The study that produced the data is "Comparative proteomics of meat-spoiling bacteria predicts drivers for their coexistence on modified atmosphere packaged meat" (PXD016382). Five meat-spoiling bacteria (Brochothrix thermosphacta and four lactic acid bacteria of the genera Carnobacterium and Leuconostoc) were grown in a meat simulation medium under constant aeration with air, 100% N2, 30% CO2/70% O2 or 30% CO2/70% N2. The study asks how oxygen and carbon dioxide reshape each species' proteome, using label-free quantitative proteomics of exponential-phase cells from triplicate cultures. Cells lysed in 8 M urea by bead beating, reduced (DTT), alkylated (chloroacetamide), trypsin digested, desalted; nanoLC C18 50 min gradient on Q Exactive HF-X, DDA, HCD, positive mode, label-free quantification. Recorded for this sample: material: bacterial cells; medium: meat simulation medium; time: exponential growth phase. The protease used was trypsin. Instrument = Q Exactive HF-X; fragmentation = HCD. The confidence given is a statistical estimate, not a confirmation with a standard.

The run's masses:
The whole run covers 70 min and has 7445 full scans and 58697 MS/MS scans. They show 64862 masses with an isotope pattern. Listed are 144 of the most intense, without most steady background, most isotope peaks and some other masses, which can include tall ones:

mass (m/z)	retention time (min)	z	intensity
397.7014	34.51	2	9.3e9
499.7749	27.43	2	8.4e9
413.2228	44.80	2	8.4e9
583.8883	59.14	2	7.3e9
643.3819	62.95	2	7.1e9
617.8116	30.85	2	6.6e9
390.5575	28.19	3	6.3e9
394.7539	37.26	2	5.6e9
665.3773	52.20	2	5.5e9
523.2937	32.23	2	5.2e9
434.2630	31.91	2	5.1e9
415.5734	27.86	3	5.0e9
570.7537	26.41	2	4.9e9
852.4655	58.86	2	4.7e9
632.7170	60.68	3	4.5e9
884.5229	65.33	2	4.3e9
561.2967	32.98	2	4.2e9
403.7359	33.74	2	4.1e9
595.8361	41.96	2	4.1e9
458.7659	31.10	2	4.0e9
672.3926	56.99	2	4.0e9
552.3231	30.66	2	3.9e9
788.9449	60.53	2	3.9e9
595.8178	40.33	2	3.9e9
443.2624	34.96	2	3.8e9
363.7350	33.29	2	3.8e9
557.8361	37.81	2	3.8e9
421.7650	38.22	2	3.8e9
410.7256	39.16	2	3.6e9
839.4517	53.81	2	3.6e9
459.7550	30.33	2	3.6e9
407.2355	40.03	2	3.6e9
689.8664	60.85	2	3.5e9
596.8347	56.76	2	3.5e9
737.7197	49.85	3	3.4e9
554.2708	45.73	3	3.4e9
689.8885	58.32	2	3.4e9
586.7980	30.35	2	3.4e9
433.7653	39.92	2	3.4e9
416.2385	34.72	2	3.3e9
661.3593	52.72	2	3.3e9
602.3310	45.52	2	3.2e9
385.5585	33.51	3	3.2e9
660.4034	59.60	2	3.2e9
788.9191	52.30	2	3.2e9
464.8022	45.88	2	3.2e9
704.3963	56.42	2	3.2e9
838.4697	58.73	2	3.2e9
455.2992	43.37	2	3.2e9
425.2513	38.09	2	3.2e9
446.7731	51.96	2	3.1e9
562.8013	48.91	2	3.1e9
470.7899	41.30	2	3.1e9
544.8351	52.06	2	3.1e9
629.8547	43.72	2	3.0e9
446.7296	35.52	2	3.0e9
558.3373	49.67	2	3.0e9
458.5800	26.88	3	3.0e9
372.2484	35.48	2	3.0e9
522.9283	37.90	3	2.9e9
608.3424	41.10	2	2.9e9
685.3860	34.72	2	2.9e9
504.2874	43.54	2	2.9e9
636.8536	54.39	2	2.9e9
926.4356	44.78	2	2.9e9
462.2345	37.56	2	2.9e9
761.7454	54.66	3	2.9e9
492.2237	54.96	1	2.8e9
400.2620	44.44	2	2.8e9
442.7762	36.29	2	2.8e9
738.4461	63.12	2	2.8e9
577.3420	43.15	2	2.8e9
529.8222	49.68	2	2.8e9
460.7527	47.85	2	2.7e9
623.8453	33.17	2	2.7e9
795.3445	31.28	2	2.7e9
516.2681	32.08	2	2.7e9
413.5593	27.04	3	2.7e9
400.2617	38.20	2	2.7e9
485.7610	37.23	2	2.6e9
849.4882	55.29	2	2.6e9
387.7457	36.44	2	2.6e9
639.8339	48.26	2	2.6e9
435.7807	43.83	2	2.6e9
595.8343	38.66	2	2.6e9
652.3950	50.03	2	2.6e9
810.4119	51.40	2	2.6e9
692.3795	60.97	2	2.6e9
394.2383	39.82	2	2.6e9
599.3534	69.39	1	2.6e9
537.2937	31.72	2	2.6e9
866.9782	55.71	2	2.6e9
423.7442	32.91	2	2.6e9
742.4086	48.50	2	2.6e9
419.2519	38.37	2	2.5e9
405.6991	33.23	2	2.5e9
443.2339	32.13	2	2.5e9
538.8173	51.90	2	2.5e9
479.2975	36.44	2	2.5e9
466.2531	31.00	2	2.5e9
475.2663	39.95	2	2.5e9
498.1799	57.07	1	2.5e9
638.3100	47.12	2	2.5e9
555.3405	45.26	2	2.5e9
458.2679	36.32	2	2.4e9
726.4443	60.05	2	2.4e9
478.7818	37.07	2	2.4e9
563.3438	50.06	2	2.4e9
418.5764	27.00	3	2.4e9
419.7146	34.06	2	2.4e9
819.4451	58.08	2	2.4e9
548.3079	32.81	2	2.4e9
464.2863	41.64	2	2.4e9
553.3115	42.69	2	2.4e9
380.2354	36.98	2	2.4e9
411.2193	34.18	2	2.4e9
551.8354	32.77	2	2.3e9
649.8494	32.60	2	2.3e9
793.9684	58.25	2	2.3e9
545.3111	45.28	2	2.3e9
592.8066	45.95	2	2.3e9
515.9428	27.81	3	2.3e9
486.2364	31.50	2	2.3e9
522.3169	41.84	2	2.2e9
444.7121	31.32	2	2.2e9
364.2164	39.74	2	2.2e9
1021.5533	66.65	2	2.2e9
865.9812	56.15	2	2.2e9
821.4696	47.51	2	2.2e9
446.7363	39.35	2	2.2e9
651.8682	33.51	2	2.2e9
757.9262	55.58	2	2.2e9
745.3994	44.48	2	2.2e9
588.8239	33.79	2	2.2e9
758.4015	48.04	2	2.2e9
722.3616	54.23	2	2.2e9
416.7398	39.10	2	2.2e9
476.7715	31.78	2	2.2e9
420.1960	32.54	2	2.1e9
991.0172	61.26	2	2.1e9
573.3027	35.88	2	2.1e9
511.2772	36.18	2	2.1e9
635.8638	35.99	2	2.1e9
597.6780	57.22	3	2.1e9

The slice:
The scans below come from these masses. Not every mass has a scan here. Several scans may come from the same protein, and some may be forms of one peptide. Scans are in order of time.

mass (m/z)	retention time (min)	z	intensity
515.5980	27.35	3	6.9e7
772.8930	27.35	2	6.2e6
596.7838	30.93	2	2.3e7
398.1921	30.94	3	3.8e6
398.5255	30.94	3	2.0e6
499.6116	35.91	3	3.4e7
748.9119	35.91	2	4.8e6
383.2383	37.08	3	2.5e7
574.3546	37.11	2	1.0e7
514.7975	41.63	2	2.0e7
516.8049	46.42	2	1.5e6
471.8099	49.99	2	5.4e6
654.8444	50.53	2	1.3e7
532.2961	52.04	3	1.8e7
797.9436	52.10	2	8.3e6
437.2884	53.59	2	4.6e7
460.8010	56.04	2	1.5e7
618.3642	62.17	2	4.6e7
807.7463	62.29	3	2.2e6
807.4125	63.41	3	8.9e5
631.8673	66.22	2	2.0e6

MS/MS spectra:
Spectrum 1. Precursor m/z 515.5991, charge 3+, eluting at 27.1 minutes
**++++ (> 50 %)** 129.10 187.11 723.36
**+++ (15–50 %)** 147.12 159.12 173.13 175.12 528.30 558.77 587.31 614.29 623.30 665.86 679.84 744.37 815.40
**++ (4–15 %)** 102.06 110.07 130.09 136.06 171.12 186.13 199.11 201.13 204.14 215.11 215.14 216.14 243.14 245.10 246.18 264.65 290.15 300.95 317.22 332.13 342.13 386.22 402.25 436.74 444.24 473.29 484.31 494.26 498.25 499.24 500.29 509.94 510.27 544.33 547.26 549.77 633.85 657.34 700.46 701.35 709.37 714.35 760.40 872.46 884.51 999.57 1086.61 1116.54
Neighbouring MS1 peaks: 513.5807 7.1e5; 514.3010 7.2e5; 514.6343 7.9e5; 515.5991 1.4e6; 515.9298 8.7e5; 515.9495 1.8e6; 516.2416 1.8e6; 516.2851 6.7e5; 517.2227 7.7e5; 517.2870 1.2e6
Putative peptide: VSLEEDKSEPQQR
Confidence: high, 99%
Matched peaks:
187.11  b(2)
723.36  y(12)²⁺
528.30  y(4)
679.84  y(11)²⁺
159.12  a(2)
744.37  y(6)
623.30  y(10)²⁺
614.29  y(10)-H2O²⁺
175.12  y(1)
558.77  y(9)²⁺
173.13  internal SL-CO
657.34  y(5)
549.77  y(9)-H2O²⁺
243.14  internal LE
201.13  internal SL
714.35  y(12)-H2O²⁺
102.06  Imm-E
216.14  internal KS
494.26  y(8)²⁺
436.74  y(7)²⁺
872.46  y(7)
1116.54  y(9)
215.14  internal LE-CO
264.65  y(4)²⁺

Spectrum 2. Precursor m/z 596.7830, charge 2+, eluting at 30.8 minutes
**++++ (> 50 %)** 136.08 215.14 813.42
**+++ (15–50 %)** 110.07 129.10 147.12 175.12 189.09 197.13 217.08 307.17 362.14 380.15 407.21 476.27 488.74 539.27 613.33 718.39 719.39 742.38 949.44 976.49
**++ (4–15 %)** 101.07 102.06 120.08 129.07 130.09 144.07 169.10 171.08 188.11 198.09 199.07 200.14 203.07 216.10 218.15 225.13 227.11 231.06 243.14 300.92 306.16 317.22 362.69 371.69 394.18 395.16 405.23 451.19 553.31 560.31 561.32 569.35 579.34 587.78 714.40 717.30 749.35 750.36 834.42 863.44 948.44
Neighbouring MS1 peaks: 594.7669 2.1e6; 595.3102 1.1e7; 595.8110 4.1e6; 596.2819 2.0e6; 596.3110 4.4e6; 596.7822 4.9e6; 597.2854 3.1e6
Putative peptide: DTYAEHAVMR
Confidence: high, 99%
Matched peaks:
136.08  Imm-Y
813.42  y(7)
613.33  y(5)
742.38  y(6)
488.74  y(8)²⁺
476.27  y(4)
362.14  b(3)-H2O
976.49  y(8)
110.07  Imm-H
407.21  y(7)²⁺
189.09  a(2)
217.08  b(2)
175.12  y(1)
307.17  y(5)²⁺
539.27  y(9)²⁺
380.15  b(3)
587.78  precursor-H2O²⁺
451.19  b(4)
405.23  y(3)
306.16  y(2)
102.06  Imm-E
199.07  b(2)-H2O
371.69  y(6)²⁺
717.30  b(6)
362.69  y(6)-H2O²⁺

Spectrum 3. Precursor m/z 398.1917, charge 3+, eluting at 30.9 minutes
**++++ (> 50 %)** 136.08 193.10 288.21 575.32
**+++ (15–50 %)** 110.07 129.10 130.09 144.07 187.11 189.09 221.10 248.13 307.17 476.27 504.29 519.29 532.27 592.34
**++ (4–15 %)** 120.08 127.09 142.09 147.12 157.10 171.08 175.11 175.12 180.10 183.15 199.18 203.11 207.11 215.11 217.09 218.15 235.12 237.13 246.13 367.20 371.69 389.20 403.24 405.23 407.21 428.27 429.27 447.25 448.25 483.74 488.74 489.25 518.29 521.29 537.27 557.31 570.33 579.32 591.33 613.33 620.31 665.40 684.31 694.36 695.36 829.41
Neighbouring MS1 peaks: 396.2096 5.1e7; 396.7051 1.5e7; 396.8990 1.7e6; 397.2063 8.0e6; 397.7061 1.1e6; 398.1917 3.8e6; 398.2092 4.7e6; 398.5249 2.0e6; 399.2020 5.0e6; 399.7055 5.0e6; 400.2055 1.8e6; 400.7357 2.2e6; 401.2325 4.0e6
Same neutral mass as scan 2, at another charge and at about the same time. Recurring here: scan 2's y(1), y(3), y(4), y(5), y(5)²⁺, y(6)²⁺, y(7)²⁺ and y(8)²⁺.
Putative peptide: DTYAEHAVMR
Confidence: high, 99%
Matched peaks:
136.08  Imm-Y
189.09  a(2)
476.27  y(4)
110.07  Imm-H
307.17  y(5)²⁺
407.21  y(7)²⁺
488.74  y(8)²⁺
175.12  y(1)
613.33  y(5)
217.09  b(2)
405.23  y(3)
371.69  y(6)²⁺

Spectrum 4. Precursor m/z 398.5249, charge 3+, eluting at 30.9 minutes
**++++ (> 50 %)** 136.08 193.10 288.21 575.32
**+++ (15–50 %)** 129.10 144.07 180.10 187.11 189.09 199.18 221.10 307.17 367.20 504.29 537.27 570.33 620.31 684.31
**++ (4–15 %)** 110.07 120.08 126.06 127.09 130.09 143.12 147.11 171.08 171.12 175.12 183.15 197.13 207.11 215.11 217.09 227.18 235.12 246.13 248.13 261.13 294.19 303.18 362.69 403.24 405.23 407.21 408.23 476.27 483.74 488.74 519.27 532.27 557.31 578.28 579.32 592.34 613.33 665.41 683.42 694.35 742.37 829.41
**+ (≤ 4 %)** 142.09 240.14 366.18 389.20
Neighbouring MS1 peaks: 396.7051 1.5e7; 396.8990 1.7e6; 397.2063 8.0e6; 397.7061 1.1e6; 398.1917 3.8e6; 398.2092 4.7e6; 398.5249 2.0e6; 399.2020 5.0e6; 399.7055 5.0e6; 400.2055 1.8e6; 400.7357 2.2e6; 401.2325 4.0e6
Putative peptide: DTYAEHAVMR as its M+1 isotope
Confidence: fairly high, 95%
Matched peaks:
136.08  Imm-Y
189.09  a(2)
307.17  y(5)²⁺
110.07  Imm-H
476.27  y(4)
407.21  y(7)²⁺
175.12  y(1)
488.74  y(8)²⁺
613.33  y(5)
217.09  b(2)
405.23  y(3)
362.69  y(6)-H2O²⁺
742.37  y(6)

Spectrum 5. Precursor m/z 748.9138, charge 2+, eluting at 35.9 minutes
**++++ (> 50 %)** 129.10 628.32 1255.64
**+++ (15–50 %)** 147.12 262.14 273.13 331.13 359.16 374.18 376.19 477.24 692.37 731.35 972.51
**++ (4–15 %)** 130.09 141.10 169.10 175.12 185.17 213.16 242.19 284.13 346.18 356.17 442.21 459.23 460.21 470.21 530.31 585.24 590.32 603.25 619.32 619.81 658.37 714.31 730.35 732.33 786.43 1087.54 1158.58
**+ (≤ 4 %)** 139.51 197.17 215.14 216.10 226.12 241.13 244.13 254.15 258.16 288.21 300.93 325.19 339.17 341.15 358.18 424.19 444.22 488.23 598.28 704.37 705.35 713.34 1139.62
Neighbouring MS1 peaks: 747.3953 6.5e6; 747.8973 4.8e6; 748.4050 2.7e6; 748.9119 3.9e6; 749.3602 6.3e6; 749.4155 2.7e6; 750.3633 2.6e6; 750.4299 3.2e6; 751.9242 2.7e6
Putative peptide: IKPADWQQNQLR
Confidence: high, 99%
Matched peaks:
628.32  y(10)²⁺
1255.64  y(10)
972.51  y(7)
692.37  y(11)²⁺
1087.54  y(8)
242.19  b(2)
284.13  internal PAD
470.21  internal PADW
658.37  y(5)
786.43  y(6)
619.81  y(10)-NH3²⁺
1158.58  y(9)
175.12  y(1)
530.31  y(4)
619.32  y(10)-H2O²⁺
288.21  y(2)

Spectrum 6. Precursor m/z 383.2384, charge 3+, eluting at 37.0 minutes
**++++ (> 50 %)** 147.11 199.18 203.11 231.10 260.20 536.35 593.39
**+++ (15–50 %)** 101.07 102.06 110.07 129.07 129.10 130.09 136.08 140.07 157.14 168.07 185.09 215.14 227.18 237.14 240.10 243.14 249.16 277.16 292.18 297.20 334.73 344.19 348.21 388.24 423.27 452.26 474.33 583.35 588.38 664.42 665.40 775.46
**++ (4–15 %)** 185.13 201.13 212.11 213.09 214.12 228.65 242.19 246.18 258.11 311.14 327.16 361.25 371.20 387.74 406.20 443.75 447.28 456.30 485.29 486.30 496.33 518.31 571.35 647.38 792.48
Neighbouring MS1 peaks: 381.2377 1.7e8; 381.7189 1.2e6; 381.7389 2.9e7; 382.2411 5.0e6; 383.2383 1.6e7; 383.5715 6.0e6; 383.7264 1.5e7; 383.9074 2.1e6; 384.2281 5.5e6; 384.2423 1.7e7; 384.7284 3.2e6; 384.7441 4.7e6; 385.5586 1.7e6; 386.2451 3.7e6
Putative peptide: ILEQAPLHVK
Confidence: high, 99%
Matched peaks:
593.39  y(5)
199.18  a(2)
147.11  y(1)
129.10  y(1)-H2O
664.42  y(6)
130.09  y(1)-NH3
297.20  y(5)²⁺
227.18  b(2)
775.46  y(7)-NH3
348.21  internal PLH
101.07  Imm-Q
102.06  Imm-E
110.07  Imm-H
452.26  y(8)-H2O²⁺
447.28  internal PLHV
246.18  y(2)
496.33  y(4)
792.48  y(7)
371.20  internal LEQ

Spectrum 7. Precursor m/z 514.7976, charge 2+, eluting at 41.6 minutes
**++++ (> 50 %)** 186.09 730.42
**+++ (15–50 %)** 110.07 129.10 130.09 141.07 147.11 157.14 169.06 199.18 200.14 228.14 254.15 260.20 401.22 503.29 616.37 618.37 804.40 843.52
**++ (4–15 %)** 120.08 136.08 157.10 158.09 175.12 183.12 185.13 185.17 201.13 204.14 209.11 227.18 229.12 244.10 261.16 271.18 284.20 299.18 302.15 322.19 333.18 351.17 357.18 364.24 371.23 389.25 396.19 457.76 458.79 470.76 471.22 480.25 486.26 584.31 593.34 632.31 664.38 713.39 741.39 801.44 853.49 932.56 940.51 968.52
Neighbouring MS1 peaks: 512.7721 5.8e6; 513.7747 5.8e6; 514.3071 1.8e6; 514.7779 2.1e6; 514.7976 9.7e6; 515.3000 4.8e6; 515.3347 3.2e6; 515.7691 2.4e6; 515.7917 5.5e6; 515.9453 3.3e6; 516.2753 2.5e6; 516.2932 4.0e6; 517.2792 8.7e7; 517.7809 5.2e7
Putative peptide: ANININELK
Confidence: high, 99%
Matched peaks:
186.09  b(2)
730.42  y(6)
129.10  y(1)-H2O
616.37  y(5)
147.11  y(1)
169.06  b(2)-NH3
503.29  y(4)
228.14  internal NI
200.14  internal NI-CO
260.20  y(2)
130.09  y(1)-NH3
357.18  internal INE
244.10  internal NE
471.22  internal NINE
713.39  y(6)-NH3
158.09  a(2)
371.23  y(3)-H2O
299.18  b(3)
396.19  b(4)-NH3
389.25  y(3)
486.26  y(4)-NH3
271.18  a(3)

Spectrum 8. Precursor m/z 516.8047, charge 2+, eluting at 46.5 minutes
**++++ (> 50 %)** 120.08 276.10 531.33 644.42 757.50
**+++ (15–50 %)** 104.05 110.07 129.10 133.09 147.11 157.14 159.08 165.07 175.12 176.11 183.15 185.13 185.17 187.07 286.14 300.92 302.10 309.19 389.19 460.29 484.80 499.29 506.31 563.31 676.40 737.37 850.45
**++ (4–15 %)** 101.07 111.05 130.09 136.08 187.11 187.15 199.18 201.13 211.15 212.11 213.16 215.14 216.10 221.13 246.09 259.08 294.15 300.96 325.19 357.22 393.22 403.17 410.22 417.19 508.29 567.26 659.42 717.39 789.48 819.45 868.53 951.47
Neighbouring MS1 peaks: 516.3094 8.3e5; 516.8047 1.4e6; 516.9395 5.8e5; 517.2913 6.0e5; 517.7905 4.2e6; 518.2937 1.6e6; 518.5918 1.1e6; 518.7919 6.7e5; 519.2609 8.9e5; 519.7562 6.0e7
Putative peptide: M[Oxidation]QILAALTR
Confidence: high, 99%
Matched peaks:
644.42  y(6)
757.50  y(7)
531.33  y(5)
276.10  b(2)
389.19  b(3)
104.05  Imm-M
175.12  y(1)
484.80  precursor-CH4SO²⁺
460.29  y(4)
259.08  b(2)-NH3
101.07  Imm-Q
212.11  b(2)-CH4SO
357.22  internal AALT
325.19  b(3)-CH4SO
508.29  precursor-NH3²⁺

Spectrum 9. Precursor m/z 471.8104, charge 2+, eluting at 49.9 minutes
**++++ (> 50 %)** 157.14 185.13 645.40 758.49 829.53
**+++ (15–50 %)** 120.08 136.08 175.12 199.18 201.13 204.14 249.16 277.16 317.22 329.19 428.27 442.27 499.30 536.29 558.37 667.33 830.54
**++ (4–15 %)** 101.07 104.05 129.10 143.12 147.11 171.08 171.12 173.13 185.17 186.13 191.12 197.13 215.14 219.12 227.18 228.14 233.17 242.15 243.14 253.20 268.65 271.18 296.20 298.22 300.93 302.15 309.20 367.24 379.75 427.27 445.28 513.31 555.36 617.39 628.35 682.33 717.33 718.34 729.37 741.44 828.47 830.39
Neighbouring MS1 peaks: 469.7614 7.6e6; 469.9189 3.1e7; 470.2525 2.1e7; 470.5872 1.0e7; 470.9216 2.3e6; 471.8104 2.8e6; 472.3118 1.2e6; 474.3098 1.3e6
Putative peptide: IAISLQIGK
Confidence: high, 99%
Matched peaks:
185.13  b(2)
758.49  y(7)
157.14  a(2)
645.40  y(6)
829.53  y(8)
317.22  y(3)
201.13  internal IS
558.37  y(5)
442.27  internal ISLQ
204.14  y(2)
329.19  internal SLQ
173.13  internal IS-CO
129.10  y(1)-H2O
445.28  y(4)
147.11  y(1)
242.15  internal LQ
101.07  Imm-Q
367.24  b(4)-H2O
379.75  y(7)²⁺
143.12  internal IG-CO
298.22  b(3)
427.27  y(4)-H2O
186.13  y(2)-H2O
171.12  internal IG

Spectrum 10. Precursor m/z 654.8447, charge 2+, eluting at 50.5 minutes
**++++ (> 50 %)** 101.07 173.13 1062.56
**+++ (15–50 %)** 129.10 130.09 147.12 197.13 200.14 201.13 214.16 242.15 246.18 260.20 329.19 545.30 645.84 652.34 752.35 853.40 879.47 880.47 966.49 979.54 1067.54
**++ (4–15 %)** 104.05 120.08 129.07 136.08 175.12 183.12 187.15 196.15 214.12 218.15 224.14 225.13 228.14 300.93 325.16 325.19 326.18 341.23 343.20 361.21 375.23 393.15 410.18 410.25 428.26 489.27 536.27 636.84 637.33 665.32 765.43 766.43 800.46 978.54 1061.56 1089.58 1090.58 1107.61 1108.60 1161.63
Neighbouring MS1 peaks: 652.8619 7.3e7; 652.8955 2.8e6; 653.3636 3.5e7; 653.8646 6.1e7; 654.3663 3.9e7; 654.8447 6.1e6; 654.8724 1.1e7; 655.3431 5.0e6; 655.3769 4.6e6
Putative peptide: QLTLTSEMMVR
Confidence: high, 99%
Matched peaks:
101.07  a(1)
1067.54  y(9)
853.40  y(7)
214.16  a(2)
752.35  y(6)
645.84  precursor-H2O²⁺
966.49  y(8)
242.15  b(2)
175.12  y(1)
224.14  b(2)-H2O
326.18  b(3)-NH3
325.19  b(3)-H2O
536.27  y(4)
104.05  Imm-M
665.32  y(5)
343.20  b(3)
225.13  b(2)-NH3

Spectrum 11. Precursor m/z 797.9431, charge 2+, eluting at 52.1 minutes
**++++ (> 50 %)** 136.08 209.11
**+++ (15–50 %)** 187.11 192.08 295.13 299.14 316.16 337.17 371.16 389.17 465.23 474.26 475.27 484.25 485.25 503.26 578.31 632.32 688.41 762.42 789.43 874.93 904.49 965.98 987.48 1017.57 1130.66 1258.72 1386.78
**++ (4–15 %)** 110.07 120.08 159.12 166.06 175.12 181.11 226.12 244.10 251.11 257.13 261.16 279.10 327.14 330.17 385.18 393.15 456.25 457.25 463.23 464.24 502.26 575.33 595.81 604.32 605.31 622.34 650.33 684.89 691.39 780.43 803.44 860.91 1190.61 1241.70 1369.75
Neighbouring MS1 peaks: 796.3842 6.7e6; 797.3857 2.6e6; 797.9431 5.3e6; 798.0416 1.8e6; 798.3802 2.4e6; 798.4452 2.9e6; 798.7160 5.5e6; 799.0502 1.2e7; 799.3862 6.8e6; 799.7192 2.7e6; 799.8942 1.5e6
Putative peptide: AHQQILTDLSELAR
Confidence: high, 99%
Matched peaks:
209.11  b(2)
1017.57  y(9)
337.17  b(3)
1386.78  y(12)
904.49  y(8)
465.23  b(4)
1258.72  y(11)
316.16  internal DLS
1130.66  y(10)
578.31  b(5)
688.41  y(6)
762.42  y(13)²⁺
789.43  precursor-NH3²⁺
175.12  y(1)
181.11  a(2)
684.89  y(12)-H2O²⁺
691.39  b(6)
803.44  y(7)
1369.75  y(12)-NH3
257.13  internal QQ
575.33  y(5)
110.07  Imm-H
1241.70  y(11)-NH3
330.17  internal LTD

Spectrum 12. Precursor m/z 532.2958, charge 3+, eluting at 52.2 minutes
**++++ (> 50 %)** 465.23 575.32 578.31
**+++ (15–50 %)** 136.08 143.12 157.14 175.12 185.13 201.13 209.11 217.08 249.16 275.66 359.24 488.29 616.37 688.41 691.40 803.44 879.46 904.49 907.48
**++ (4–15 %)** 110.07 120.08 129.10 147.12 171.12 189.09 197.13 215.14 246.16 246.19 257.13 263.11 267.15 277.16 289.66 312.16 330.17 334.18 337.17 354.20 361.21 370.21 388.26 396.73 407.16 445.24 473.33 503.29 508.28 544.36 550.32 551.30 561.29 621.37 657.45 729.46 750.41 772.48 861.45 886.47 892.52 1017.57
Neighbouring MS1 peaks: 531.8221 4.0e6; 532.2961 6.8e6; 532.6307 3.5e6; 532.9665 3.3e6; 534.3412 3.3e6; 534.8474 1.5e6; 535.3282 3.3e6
The same neutral mass as scan 11, in a different charge state and at about the same time. Recurring here: scan 11's b(5), b(6), y(1), y(5), y(6), y(7), y(8) and y(9).
Putative peptide: AHQQILTDLSELAR
Confidence: high, 99%
Matched peaks:
575.32  y(5)
578.31  b(5)
465.23  b(4)
904.49  y(8)
688.41  y(6)
803.44  y(7)
488.29  y(4)
359.24  y(3)
209.11  b(2)
175.12  y(1)
907.48  b(8)
691.40  b(6)
217.08  internal TD
201.13  internal LS
337.17  b(3)
550.32  a(5)
246.16  y(2)
445.24  b(8)-H2O²⁺
330.17  internal LTD
312.16  internal LTD-H2O
189.09  internal TD-CO
215.14  internal LT
886.47  y(8)-H2O
396.73  b(7)²⁺
289.66  b(5)²⁺
257.13  internal QQ
1017.57  y(9)
110.07  Imm-H
197.13  internal LT-H2O
561.29  b(5)-NH3
370.21  internal QQI
Probable co-eluting peptide: AIEEIFDVK (2+, m/z 532.29): y(1) 147.12, b(2) 185.13, y(2) 246.19, y(3) 361.21, y(4) 508.28, y(5) 621.37, y(6) 750.41, y(7) 879.46

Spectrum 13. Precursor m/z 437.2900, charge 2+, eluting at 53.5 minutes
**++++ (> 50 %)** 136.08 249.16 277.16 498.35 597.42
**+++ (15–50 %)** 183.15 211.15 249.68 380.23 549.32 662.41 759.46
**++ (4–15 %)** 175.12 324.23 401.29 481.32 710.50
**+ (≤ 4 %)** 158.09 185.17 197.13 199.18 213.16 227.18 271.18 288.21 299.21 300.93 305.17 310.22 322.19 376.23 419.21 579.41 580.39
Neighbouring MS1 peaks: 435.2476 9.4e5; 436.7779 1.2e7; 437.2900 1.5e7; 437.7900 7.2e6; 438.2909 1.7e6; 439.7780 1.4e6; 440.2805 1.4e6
Putative peptide: YIVPLLR
Confidence: high, 99%
Matched peaks:
498.35  y(4)
249.16  a(2)
597.42  y(5)
277.16  b(2)
136.08  Imm-Y
183.15  internal PL-CO
211.15  internal PL
249.68  y(4)²⁺
175.12  y(1)
710.50  y(6)
481.32  y(4)-NH3
324.23  internal PLL
401.29  y(3)
299.21  y(5)²⁺
580.39  y(5)-NH3
185.17  internal IV-CO
271.18  y(2)-NH3
288.21  y(2)
199.18  internal LL-CO
376.23  b(3)
213.16  internal IV
310.22  internal IVP
158.09  y(1)-NH3
227.18  internal LL
197.13  internal VP

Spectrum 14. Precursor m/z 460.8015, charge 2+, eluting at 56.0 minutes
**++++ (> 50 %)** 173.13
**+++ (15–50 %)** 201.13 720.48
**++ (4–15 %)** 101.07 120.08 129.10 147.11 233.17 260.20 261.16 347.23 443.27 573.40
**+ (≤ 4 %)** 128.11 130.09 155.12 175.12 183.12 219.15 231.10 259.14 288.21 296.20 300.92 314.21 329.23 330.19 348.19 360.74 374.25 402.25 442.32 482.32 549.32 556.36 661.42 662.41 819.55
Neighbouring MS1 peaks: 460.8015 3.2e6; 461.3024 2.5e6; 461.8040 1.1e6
Putative peptide: TVFLISLK
Confidence: high, 99%
Matched peaks:
173.13  a(2)
720.48  y(6)
201.13  b(2)
347.23  y(3)
120.08  Imm-F
573.40  y(5)
443.27  b(4)-H2O
261.16  internal FL
233.17  internal FL-CO
129.10  y(1)-H2O
147.11  y(1)
260.20  y(2)
348.19  b(3)
374.25  internal FLI
330.19  b(3)-H2O
296.20  internal LIS-H2O
130.09  y(1)-NH3
329.23  y(3)-H2O
819.55  y(7)
556.36  b(5)-H2O
360.74  y(6)²⁺
314.21  internal LIS
183.12  b(2)-H2O

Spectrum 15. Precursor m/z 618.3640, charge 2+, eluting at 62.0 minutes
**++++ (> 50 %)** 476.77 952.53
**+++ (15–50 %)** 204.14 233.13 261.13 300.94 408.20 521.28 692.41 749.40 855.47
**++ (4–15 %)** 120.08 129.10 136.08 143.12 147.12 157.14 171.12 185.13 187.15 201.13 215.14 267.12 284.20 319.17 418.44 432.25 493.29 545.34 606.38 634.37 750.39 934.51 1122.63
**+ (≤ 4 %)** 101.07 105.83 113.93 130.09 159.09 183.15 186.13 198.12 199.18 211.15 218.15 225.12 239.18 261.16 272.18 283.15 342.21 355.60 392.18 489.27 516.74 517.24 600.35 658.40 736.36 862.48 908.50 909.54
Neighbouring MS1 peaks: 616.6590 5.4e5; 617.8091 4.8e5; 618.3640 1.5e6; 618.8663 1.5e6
Putative peptide: LGIPYFLLDGK
Confidence: high, 99%
Matched peaks:
952.53  y(8)
476.77  y(8)²⁺
692.41  y(6)
233.13  internal PY-CO
261.13  internal PY
408.20  internal PYF
204.14  y(2)
855.47  y(7)
521.28  internal IPYF
171.12  b(2)
432.25  y(4)
545.34  y(5)
319.17  y(3)
136.08  Imm-Y
120.08  Imm-F
284.20  b(3)
147.12  y(1)
634.37  internal PYFLL
129.10  y(1)-H2O
143.12  a(2)
1122.63  y(10)
934.51  y(8)-H2O
186.13  y(2)-H2O
489.27  internal FLLD
130.09  y(1)-NH3
211.15  internal IP
342.21  internal LLD
183.15  internal IP-CO

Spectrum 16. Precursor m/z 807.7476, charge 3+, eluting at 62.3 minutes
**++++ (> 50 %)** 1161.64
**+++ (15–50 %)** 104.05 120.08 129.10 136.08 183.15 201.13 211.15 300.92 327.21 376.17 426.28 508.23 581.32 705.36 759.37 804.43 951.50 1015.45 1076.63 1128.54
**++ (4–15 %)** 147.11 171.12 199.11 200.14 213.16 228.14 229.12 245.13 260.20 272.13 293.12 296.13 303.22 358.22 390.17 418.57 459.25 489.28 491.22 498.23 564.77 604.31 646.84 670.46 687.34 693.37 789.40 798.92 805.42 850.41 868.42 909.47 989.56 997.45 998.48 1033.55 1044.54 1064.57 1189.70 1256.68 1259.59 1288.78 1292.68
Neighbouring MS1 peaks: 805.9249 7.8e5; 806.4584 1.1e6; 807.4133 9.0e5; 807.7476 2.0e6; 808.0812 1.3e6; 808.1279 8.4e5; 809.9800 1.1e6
Putative peptide: TPYELTYM[Oxidation]LMPLFVSEADRK as its M+1 isotope
Confidence: high, 98%
Matched peaks:
1161.64  y(10)
705.36  b(6)
581.32  y(10)²⁺
104.05  Imm-M
951.50  y(8)
1015.45  b(8)
136.08  Imm-Y
120.08  Imm-F
804.43  y(7)
1128.54  b(9)
183.15  internal PL-CO
129.10  y(1)-H2O
211.15  internal PL
147.11  y(1)
303.22  y(2)
1259.59  b(10)
997.45  b(8)-H2O
171.12  a(2)
491.22  b(4)
199.11  b(2)
850.41  b(7)-H2O
358.22  internal PLF
604.31  b(5)
868.42  b(7)
1292.68  y(11)
646.84  y(11)²⁺
687.34  b(6)-H2O
390.17  internal PYE
489.28  y(4)
293.12  internal YE

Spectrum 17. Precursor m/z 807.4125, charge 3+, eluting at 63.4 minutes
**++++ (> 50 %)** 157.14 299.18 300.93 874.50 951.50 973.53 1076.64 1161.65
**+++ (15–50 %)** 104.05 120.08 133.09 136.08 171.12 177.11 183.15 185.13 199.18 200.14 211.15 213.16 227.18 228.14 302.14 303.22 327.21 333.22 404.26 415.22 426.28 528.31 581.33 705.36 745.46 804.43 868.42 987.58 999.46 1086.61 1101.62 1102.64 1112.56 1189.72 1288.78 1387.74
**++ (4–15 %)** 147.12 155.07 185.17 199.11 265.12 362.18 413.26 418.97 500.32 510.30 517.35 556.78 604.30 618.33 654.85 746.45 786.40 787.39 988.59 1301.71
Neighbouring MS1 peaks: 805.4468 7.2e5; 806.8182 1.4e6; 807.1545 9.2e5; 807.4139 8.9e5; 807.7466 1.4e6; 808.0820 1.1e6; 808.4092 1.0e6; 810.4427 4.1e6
Putative peptide: TPYELTYMLM[Oxidation]PLFVSEADRK
Confidence: fairly high, 95%
Matched peaks:
1161.65  y(10)
951.50  y(8)
804.43  y(7)
705.36  y(6)
581.33  y(10)²⁺
999.46  b(8)
136.08  Imm-Y
120.08  Imm-F
171.12  a(2)
868.42  b(7)
303.22  y(2)
1112.56  b(9)
104.05  Imm-M
604.30  b(5)
362.18  b(3)
147.12  y(1)
199.11  b(2)
618.33  y(5)

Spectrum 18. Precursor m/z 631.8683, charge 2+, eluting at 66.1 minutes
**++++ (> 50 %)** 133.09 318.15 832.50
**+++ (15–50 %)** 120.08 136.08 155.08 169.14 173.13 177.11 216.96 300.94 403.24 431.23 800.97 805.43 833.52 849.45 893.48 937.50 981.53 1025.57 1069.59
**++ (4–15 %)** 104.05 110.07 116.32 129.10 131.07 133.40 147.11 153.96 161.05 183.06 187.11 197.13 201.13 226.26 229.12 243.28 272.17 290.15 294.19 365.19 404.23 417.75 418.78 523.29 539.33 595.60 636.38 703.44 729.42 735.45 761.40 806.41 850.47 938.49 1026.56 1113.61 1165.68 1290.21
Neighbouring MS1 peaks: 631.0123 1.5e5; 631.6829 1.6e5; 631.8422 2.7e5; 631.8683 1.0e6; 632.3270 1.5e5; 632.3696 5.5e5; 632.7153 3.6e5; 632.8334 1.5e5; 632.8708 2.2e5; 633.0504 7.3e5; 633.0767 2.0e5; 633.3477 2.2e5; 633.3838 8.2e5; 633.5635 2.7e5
Putative peptide: PGYLPVLTQFK
Confidence: high, 99%
Matched peaks:
318.15  b(3)
832.50  y(7)
136.08  Imm-Y
155.08  b(2)
403.24  a(4)
120.08  Imm-F
431.23  b(4)
129.10  y(1)-H2O
636.38  y(5)
147.11  y(1)
1165.68  y(10)
523.29  y(4)
735.45  y(6)
539.33  internal PVLTQ
404.23  y(3)-H2O
294.19  y(2)
290.15  a(3)

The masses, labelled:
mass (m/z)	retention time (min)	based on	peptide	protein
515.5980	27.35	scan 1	VSLEEDKSEPQQR	ATP-dependent helicase (A0A291C135)
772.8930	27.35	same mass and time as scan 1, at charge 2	VSLEEDKSEPQQR	ATP-dependent helicase (A0A291C135)
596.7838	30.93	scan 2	DTYAEHAVMR	ATP-dependent helicase (A0A291C135)
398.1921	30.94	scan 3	DTYAEHAVMR	ATP-dependent helicase (A0A291C135)
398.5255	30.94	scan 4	DTYAEHAVMR as its M+1 isotope	ATP-dependent helicase (A0A291C135)
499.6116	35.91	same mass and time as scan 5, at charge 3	IKPADWQQNQLR	ATP-dependent helicase (A0A291C135)
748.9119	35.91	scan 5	IKPADWQQNQLR	ATP-dependent helicase (A0A291C135)
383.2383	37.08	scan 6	ILEQAPLHVK	ATP-dependent helicase (A0A291C135)
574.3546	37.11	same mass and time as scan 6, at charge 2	ILEQAPLHVK	ATP-dependent helicase (A0A291C135)
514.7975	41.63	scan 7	ANININELK	ATP-dependent helicase (A0A291C135)
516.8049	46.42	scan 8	M[Oxidation]QILAALTR	ATP-dependent helicase (A0A291C135)
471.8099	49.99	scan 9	IAISLQIGK	ATP-dependent helicase (A0A291C135)
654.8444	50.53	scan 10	QLTLTSEMMVR	ATP-dependent helicase (A0A291C135)
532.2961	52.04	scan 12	AHQQILTDLSELAR	ATP-dependent helicase (A0A291C135)
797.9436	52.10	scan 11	AHQQILTDLSELAR	ATP-dependent helicase (A0A291C135)
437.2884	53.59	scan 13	YIVPLLR	ATP-dependent helicase (A0A291C135)
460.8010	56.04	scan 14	TVFLISLK	ATP-dependent helicase (A0A291C135)
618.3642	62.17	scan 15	LGIPYFLLDGK	ATP-dependent helicase (A0A291C135)
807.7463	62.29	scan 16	TPYELTYM[Oxidation]LMPLFVSEADRK as its M+1 isotope	ATP-dependent helicase (A0A291C135)
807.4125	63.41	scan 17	TPYELTYMLM[Oxidation]PLFVSEADRK	ATP-dependent helicase (A0A291C135)
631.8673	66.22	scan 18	PGYLPVLTQFK	ATP-dependent helicase (A0A291C135)

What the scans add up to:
- Scans 1, 2, 3, 4, 5, 6, 7, 8, 9, 10, 11, 12, 13, 14, 15, 16, 17 and 18: 14 peptides of ATP-dependent helicase (CNY62_12670, A0A291C135). These scans cover residues 106-134, 176-189, 208-218, 397-416, 435-441, 529-540, 762-772, 828-849, 908-918, 937-944 and 1023-1031 of its 1041 residues.